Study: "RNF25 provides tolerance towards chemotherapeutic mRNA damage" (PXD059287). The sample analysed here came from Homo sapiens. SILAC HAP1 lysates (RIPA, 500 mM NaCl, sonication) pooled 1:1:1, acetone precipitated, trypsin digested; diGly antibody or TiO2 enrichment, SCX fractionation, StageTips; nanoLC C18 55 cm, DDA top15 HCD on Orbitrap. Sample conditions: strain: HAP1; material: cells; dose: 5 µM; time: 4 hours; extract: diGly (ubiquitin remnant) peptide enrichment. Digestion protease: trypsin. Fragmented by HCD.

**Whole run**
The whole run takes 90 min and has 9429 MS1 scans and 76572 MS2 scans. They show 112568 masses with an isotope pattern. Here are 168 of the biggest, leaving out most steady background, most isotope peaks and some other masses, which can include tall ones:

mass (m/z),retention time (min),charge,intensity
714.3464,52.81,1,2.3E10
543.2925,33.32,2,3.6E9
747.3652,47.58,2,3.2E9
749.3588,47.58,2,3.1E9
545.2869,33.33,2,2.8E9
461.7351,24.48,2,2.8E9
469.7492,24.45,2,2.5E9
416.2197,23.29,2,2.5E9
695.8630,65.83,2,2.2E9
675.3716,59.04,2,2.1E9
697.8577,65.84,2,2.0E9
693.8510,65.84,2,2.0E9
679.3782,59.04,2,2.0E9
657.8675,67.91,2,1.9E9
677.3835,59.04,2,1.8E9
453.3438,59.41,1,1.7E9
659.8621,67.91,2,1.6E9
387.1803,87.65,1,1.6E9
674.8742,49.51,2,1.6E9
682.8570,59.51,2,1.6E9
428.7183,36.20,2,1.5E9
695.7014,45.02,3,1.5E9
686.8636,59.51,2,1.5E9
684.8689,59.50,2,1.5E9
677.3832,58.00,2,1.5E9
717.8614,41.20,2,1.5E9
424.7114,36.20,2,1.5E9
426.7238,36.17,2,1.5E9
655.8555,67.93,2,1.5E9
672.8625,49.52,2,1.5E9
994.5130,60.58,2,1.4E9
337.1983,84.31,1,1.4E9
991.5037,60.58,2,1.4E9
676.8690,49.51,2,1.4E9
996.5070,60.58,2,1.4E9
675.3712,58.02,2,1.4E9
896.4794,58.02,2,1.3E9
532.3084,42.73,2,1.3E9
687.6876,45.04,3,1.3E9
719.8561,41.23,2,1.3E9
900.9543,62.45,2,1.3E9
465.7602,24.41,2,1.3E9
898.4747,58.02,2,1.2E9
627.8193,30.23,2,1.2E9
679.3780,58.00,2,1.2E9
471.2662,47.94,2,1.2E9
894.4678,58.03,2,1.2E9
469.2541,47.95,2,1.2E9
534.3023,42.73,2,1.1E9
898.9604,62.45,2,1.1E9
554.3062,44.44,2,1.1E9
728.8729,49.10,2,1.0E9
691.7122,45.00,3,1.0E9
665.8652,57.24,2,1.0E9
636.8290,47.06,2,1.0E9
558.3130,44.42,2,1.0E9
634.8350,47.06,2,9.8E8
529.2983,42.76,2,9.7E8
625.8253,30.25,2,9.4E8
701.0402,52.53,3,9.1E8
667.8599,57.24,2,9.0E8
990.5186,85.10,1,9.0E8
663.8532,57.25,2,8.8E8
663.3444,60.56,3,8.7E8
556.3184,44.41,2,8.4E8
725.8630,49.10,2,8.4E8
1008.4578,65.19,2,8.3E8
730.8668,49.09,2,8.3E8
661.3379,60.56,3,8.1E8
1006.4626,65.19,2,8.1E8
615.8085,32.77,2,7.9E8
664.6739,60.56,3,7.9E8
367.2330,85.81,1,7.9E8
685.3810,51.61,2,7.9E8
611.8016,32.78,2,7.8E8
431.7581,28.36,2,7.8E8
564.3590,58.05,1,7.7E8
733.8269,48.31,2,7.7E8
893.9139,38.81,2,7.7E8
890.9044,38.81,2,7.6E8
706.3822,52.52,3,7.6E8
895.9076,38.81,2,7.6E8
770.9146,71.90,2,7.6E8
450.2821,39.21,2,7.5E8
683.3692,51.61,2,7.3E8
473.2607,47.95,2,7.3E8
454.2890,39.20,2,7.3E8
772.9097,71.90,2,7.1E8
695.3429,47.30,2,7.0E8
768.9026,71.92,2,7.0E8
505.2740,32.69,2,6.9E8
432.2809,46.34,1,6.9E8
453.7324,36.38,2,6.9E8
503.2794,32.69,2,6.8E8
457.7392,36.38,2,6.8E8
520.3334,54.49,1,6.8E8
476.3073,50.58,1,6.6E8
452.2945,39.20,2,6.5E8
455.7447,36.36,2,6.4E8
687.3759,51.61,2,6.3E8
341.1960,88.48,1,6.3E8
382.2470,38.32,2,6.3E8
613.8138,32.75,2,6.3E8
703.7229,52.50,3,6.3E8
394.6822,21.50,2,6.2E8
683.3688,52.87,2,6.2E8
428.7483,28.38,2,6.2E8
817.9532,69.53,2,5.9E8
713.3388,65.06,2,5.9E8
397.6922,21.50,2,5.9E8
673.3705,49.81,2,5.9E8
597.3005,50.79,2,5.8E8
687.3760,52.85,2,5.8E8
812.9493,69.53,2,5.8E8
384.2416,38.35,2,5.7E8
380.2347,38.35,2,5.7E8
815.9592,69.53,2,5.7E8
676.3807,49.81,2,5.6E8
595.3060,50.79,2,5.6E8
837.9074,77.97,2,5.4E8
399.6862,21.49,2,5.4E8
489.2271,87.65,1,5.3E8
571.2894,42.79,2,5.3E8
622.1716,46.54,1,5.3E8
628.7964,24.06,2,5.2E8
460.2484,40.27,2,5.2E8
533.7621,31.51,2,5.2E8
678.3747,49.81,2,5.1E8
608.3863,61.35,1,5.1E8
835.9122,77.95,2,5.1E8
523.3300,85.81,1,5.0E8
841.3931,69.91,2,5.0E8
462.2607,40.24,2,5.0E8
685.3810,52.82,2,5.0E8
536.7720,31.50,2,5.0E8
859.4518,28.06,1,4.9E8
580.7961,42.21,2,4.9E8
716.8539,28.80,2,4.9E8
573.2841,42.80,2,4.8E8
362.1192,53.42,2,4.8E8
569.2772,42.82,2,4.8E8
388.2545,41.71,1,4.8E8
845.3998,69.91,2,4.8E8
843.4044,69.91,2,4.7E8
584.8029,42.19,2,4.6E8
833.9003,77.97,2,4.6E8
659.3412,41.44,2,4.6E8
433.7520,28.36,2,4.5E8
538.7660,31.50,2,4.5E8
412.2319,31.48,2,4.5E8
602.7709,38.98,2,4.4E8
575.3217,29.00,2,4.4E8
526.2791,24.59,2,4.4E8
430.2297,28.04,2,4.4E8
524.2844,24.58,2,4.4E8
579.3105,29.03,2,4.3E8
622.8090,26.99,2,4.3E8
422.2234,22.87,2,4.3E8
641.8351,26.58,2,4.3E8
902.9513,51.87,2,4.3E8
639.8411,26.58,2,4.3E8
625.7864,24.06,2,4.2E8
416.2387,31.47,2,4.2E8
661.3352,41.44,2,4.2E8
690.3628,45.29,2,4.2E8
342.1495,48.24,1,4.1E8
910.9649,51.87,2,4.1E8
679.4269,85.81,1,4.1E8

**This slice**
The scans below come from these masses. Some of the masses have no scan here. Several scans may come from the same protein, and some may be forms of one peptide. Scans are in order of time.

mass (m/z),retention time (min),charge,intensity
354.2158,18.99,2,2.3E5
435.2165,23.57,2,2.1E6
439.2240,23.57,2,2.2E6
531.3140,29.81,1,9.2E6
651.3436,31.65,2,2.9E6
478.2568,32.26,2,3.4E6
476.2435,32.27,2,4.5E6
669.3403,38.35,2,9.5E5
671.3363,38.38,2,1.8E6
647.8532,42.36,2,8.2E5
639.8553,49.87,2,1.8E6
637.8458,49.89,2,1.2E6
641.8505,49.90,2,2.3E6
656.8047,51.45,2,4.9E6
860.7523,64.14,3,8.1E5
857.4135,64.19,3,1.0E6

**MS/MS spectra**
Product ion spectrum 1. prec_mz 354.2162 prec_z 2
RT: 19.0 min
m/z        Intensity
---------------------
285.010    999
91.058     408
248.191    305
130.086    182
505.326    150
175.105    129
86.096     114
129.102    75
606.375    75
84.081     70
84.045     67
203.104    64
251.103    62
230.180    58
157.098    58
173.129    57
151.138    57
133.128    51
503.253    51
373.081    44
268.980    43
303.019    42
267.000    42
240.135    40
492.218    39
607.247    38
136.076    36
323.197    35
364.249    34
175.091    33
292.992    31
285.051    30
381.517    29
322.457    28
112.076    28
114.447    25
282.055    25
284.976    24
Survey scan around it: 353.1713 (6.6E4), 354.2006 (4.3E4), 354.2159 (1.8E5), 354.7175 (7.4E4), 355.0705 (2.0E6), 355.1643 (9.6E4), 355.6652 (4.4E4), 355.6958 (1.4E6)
Interpretation: TTGSLPK[Label:2H(4)]
P(correct): 98%
Fragment matches: 248.191: y2; 505.326: y5; 175.105: a2; 86.096: Imm-L/I; 606.375: y6; 203.104: b2; 230.180: y2-H2O; 151.138: y1; 133.128: y1-H2O

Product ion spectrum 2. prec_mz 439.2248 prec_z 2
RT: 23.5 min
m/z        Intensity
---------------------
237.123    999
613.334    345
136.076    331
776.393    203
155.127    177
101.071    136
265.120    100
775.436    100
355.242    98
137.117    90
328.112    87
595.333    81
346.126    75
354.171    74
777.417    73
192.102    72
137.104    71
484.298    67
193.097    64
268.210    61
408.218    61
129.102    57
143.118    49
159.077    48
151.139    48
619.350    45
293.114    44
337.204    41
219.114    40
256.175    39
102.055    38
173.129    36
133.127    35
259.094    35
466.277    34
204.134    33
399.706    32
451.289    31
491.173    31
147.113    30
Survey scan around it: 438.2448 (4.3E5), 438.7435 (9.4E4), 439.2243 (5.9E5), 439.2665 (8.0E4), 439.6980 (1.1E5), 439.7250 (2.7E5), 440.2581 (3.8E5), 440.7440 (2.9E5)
Interpretation: TYEESIK[Label:13C(6)15N(2)]
P(correct): 99%
Fragment matches: 237.123: a2; 613.334: y5; 136.076: Imm-Y; 776.393: y6; 155.127: y1; 265.120: b2; 355.242: y3; 137.117: y1-H2O; 328.112: EES-H2O internal; 346.126: EES internal; 268.210: y2; 293.114: YE internal; 102.055: Imm-E; 259.094: EE internal; 466.277: y4-H2O

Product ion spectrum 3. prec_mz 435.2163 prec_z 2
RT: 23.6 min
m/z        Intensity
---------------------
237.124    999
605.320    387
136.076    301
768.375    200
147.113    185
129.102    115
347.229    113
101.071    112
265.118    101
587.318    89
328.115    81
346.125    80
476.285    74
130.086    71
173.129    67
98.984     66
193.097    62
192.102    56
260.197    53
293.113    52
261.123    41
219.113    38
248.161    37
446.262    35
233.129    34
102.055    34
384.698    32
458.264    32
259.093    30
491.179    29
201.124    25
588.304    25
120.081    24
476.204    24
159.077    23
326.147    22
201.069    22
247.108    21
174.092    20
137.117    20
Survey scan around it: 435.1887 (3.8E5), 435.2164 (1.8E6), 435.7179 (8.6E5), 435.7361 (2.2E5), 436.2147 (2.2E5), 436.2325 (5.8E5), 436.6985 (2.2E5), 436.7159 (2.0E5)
Compared with scan 2, this peptide measures about 8.02 Da lighter. The peaks in common include scan 2's b2. Shifted by that mass: that scan's y1 to 147.113, y2 to 260.197, y3 to 347.229, y5 to 605.320, y6 to 768.375.
Interpretation: TYEESIK
P(correct): 99%
Fragment matches: 237.124: a2; 605.320: y5; 136.076: Imm-Y; 768.375: y6; 147.113: y1; 129.102: y1-H2O; 347.229: y3; 265.118: b2; 328.115: EES-H2O internal; 346.125: EES internal; 130.086: y1-NH3; 173.129: SI-CO internal; 260.197: y2; 293.113: YE internal; 102.055: Imm-E; 458.264: y4-H2O; 259.093: EE internal; 201.124: SI internal; 247.108: b2-H2O

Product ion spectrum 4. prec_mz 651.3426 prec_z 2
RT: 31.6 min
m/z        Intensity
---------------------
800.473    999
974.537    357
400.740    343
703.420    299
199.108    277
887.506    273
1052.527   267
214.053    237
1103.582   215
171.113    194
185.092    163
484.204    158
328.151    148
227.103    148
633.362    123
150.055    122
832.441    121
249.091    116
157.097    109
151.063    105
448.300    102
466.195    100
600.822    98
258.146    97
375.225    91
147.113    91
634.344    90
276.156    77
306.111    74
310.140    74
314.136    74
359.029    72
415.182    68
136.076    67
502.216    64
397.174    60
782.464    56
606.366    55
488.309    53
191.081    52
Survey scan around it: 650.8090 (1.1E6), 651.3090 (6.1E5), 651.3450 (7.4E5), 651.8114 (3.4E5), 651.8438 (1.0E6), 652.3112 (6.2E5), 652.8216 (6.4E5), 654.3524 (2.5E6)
Interpretation: TPESSPPGTPIGR[Label:13C(6)]
P(correct): 99%
Fragment matches: 800.473: y8; 974.537: y10; 400.740: y8(2+); 703.420: y7; 199.108: b2; 887.506: y9; 1103.582: y11; 171.113: a2; 185.092: SP internal; 484.204: b5-H2O; 328.151: b3; 227.103: PE internal; 157.097: SP-CO internal; 448.300: y4; 600.822: y12(2+); 310.140: b3-H2O; 314.136: PES internal; 415.182: b4; 502.216: b5; 397.174: b4-H2O; 782.464: y8-H2O; 606.366: y6

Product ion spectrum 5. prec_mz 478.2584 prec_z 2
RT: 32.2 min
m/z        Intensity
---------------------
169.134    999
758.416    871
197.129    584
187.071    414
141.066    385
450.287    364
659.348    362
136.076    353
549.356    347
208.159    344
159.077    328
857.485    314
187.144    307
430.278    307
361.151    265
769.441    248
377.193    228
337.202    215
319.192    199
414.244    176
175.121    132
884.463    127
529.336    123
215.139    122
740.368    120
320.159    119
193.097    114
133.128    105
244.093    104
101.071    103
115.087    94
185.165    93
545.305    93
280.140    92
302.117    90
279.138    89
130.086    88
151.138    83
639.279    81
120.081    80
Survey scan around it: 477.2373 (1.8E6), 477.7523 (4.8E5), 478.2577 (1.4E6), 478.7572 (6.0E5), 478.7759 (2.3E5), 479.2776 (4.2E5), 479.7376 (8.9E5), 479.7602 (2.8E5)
Interpretation: ADGYVLEGK[Label:2H(4)]
P(correct): 99%
Fragment matches: 187.071: b2; 450.287: y4; 136.076: Imm-Y; 549.356: y5; 208.159: y2; 159.077: a2; 769.441: y7; 337.202: y3; 319.192: y3-H2O; 884.463: y8; 320.159: GYV internal; 133.128: y1-H2O; 244.093: b3; 151.138: y1

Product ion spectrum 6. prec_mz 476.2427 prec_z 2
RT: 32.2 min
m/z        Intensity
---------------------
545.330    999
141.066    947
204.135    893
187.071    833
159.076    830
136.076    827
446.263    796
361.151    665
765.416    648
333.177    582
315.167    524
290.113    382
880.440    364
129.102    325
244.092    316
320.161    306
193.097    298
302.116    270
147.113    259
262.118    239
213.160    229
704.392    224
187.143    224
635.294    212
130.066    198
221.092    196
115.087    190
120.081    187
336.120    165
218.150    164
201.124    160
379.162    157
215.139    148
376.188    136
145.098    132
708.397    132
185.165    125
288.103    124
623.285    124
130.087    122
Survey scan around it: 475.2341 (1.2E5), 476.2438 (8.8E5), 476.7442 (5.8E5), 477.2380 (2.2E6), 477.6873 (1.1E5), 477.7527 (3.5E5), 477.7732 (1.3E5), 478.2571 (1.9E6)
Against scan 5, the neutral mass is about 4.03 Da lighter. Shared peaks include that scan's b2 and b3. Moved by the same mass: that scan's y2 to 204.135, y3 to 333.177, y4 to 446.263, y5 to 545.330, y7 to 765.416.
Interpretation: ADGYVLEGK
P(correct): 99%
Fragment matches: 545.330: y5; 204.135: y2; 187.071: b2; 159.076: a2; 136.076: Imm-Y; 446.263: y4; 765.416: y7; 333.177: y3; 315.167: y3-H2O; 880.440: y8; 129.102: y1-H2O; 244.092: b3; 320.161: GYV internal; 193.097: GY-CO internal; 147.113: y1; 213.160: VL internal; 221.092: GY internal; 336.120: DGY internal; 708.397: y6; 185.165: VL-CO internal; 130.087: y1-NH3

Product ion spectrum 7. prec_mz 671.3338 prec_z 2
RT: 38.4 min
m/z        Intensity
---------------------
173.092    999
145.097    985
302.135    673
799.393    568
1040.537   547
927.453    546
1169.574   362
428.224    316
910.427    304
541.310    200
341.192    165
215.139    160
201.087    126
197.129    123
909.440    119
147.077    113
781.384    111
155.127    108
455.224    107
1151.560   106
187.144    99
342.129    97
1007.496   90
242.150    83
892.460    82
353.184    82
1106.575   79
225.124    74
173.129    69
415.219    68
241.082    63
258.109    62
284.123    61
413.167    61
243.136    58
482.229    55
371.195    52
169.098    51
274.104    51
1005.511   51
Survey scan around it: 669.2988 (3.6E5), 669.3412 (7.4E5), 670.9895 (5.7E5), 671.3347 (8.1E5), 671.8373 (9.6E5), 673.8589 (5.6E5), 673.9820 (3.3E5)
Interpretation: TAELQEELSGEK[Label:13C(6)15N(2)]
P(correct): 99%
Fragment matches: 173.092: b2; 145.097: a2; 302.135: b3; 799.393: y7; 1040.537: y9; 927.453: y8; 1169.574: y10; 428.224: y4; 910.427: y8-NH3; 541.310: y5; 341.192: y3; 215.139: EL-CO internal; 201.087: AE internal; 909.440: y8-H2O; 781.384: y7-H2O; 155.127: y1; 455.224: y8-H2O(2+); 1151.560: y10-H2O; 242.150: LQ internal; 353.184: ELQ-H2O internal; 225.124: EL-H2O internal; 415.219: b4; 258.109: QE internal; 284.123: b3-H2O; 243.136: EL internal; 371.195: ELQ internal; 274.104: SGE internal

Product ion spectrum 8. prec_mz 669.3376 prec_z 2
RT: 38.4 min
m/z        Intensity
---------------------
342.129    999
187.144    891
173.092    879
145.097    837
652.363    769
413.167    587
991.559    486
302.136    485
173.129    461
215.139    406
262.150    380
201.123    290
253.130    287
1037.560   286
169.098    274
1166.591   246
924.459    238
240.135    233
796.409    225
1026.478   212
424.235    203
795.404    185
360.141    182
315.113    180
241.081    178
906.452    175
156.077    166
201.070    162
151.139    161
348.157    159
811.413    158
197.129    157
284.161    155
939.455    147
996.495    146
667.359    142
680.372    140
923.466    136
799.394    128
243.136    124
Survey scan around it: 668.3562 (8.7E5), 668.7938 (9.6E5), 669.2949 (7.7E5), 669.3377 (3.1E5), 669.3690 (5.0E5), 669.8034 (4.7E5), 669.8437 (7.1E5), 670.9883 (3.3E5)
Relative to scan 7, this peptide measures about 3.99 Da lighter. Shared peaks include scan 7's b2 and b3. Shifted by that mass: that scan's y1 to 151.139, y4 to 424.235, y7 to 795.404, y8 to 923.466.
Interpretation: TAELQEELSGEK[Label:2H(4)]
P(correct): 99%
Fragment matches: 173.092: b2; 145.097: a2; 302.136: b3; 424.235: y4; 795.404: y7; 151.139: y1; 923.466: y8

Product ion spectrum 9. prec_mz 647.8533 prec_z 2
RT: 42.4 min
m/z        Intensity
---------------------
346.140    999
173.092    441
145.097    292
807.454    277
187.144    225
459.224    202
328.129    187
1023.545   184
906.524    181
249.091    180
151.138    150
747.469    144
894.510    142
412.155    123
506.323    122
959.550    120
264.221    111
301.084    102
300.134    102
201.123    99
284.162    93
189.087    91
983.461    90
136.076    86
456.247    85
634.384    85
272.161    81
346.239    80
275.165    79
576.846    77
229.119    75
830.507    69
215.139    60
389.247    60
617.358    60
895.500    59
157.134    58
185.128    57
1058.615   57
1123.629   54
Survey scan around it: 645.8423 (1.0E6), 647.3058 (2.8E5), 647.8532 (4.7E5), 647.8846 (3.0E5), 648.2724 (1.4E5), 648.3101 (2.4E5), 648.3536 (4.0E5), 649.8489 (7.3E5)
Interpretation: TAVEM[Oxidation]LQNQLK[Label:2H(4)]
P(correct): 99%
Fragment matches: 173.092: b2; 145.097: a2; 1023.545: y8; 151.138: y1; 747.469: y6; 894.510: y7; 506.323: y4; 959.550: y8-CH4SO; 264.221: y2; 634.384: y5; 272.161: b3; 830.507: y7-CH4SO; 617.358: y5-NH3; 1058.615: y9-CH4SO

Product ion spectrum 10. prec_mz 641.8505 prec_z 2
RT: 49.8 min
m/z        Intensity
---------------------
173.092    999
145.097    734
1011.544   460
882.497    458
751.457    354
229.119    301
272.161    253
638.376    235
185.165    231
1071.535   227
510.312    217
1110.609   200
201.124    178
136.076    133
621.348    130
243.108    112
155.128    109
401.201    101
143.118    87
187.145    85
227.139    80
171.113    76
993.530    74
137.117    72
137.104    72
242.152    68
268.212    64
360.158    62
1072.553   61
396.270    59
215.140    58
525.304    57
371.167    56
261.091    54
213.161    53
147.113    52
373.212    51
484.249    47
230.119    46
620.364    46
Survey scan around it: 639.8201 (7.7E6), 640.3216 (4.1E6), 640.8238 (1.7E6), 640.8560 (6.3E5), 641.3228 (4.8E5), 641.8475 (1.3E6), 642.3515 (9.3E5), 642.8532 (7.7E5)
Compared with scan 9, the neutral mass is about 12.01 Da lighter. The peaks in common include scan 9's b2 and b3. Moved by the same mass: that scan's y7 to 882.497, y8 to 1011.544.
Interpretation: TAVEMLQNQLK[Label:13C(6)15N(2)]
P(correct): 99%
Fragment matches: 173.092: b2; 145.097: a2; 1011.544: y8; 882.497: y7; 751.457: y6; 229.119: VE internal; 272.161: b3; 638.376: y5; 510.312: y4; 1110.609: y9; 201.124: VE-CO internal; 621.348: y5-NH3; 243.108: QN internal; 155.128: y1; 401.201: b4; 143.118: AV-CO internal; 171.113: AV internal; 993.530: y8-H2O; 137.117: y1-H2O; 242.152: LQ internal; 268.212: y2; 360.158: VEM internal; 396.270: y3; 371.167: QNQ internal; 261.091: EM internal; 484.249: LQNQ internal; 230.119: VE internal M+1

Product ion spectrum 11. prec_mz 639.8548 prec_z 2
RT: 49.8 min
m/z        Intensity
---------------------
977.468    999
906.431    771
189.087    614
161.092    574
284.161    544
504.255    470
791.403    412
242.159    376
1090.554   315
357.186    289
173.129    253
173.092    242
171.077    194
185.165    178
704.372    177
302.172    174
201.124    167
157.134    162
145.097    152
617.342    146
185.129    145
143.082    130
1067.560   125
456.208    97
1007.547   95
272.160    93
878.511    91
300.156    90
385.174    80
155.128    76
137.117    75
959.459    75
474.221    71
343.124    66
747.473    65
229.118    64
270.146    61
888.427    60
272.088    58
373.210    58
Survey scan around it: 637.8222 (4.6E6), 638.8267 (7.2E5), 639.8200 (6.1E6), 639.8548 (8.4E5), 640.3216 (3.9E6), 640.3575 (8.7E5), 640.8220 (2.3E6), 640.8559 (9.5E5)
Compared with scan 9, the neutral mass is about 16.00 Da lighter. Recurring here: that scan's b2, b3 and y6. Shifted by that mass: that scan's y7 to 878.511, y8 to 1007.547.
Interpretation: TAVEMLQNQLK[Label:2H(4)]
P(correct): 55%
Fragment matches: 173.092: b2; 145.097: a2; 1007.547: y8; 272.160: b3; 878.511: y7; 747.473: y6

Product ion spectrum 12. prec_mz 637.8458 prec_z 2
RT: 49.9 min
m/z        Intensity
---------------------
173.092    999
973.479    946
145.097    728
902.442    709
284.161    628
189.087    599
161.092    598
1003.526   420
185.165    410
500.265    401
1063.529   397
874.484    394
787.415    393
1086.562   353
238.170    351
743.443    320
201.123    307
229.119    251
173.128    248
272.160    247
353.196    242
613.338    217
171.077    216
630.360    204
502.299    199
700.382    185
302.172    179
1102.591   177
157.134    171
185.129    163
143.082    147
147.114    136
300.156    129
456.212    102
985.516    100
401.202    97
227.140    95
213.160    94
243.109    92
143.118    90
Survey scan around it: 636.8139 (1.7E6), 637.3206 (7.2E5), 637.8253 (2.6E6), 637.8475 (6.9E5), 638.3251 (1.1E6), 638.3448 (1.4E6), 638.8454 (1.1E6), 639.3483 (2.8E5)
Compared with scan 10, the neutral mass is about 8.01 Da lighter. Recurring here: that scan's b2, b3 and b4. Shifted by that mass: scan 10's y1 to 147.114, y4 to 502.299, y5 to 630.360, y6 to 743.443, y7 to 874.484.
Interpretation: TAVEMLQNQLK
P(correct): 99%
Fragment matches: 173.092: b2; 145.097: a2; 1003.526: y8; 874.484: y7; 743.443: y6; 272.160: b3; 613.338: y5-NH3; 630.360: y5; 502.299: y4; 1102.591: y9; 147.114: y1; 300.156: AVE internal; 985.516: y8-H2O; 401.202: b4

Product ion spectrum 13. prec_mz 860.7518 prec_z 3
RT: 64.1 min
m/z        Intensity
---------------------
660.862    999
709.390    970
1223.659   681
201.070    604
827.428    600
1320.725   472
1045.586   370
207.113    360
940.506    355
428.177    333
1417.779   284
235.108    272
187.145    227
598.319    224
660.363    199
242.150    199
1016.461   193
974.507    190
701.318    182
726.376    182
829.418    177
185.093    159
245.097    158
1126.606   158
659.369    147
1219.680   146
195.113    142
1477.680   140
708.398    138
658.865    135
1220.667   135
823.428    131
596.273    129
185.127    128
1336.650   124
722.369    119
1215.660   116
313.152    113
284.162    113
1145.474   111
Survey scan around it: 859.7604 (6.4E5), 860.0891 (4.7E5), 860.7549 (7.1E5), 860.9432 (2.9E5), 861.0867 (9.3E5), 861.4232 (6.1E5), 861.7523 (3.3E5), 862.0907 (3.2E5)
Interpretation: SFC[+125.0477]PGGTDSVSPPPSVITQENLGR[+10.0083]
P(correct): 90%
Fragment matches: 660.862: y12(2+); 709.390: y13(2+); 1223.659: y11; 827.428: y7; 1320.725: y12; 207.113: a2; 940.506: y8; 428.177: PGGTD internal; 1417.779: y13; 235.108: b2; 598.319: y5; 242.150: y2; 726.376: y6; 185.093: SP internal; 1126.606: y10; 195.113: PP internal; 185.127: y1; 313.152: PGGT internal; 284.162: VSP internal; 1145.474: b11-H2O

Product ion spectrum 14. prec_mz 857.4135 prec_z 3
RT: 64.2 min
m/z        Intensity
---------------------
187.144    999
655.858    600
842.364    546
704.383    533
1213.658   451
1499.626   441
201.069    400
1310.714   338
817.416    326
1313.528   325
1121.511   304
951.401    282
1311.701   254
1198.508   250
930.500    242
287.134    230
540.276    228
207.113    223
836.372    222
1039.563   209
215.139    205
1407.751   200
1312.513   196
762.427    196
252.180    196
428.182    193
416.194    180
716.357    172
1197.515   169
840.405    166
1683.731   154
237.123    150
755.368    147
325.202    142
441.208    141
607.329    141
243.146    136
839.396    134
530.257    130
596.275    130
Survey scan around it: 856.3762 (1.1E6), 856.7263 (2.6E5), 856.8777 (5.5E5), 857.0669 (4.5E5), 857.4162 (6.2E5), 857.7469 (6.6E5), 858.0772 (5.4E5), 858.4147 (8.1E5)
Against scan 13, this peptide measures about 10.01 Da lighter. Shifted by that mass, divided by the ion's charge: scan 13's y7 to 817.416, y8 to 930.500, y11 to 1213.658, y12 to 1310.714, y12(2+) to 655.858.
Interpretation: SFC[+125.0477]PGGTDSVSPPPSVITQENLGR
P(correct): 90%
Fragment matches: 655.858: y12(2+); 704.383: y13(2+); 1213.658: y11; 1310.714: y12; 817.416: y7; 930.500: y8; 207.113: a2; 1407.751: y13; 607.329: y11(2+)

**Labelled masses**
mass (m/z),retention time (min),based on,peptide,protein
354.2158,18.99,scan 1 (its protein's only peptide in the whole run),TTGSLPK[Label:2H(4)],DNTTIP2 (rests on one peptide)
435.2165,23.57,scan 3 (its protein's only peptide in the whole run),TYEESIK,SENP6 (rests on one peptide)
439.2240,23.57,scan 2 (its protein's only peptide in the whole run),TYEESIK[Label:13C(6)15N(2)],SENP6 (rests on one peptide)
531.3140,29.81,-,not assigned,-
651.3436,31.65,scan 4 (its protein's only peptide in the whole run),TPESSPPGTPIGR[Label:13C(6)],CDH6 (rests on one peptide)
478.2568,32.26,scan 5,ADGYVLEGK[Label:2H(4)],RPS8
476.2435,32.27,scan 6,ADGYVLEGK,RPS8
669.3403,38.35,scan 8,TAELQEELSGEK[Label:2H(4)],CENPF
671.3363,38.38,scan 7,TAELQEELSGEK[Label:13C(6)15N(2)],CENPF
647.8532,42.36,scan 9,TAVEM[Oxidation]LQNQLK[Label:2H(4)],CENPF
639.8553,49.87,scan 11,TAVEMLQNQLK[Label:2H(4)] (uncertain),"CENPF, if the peptide is right"
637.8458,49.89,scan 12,TAVEMLQNQLK,CENPF
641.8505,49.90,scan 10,TAVEMLQNQLK[Label:13C(6)15N(2)],CENPF
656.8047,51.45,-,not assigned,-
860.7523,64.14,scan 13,SFC[+125.0477]PGGTDSVSPPPSVITQENLGR[+10.0083],UBE2O
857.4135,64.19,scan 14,SFC[+125.0477]PGGTDSVSPPPSVITQENLGR,UBE2O

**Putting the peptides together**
- Scans 7, 8, 9, 10 and 12: 2 peptides of Centromere protein F (CENPF, P49454). These scans cover residues 2256-2266 and 2632-2643 of its 3114 residues. Scan 11 may belong here too.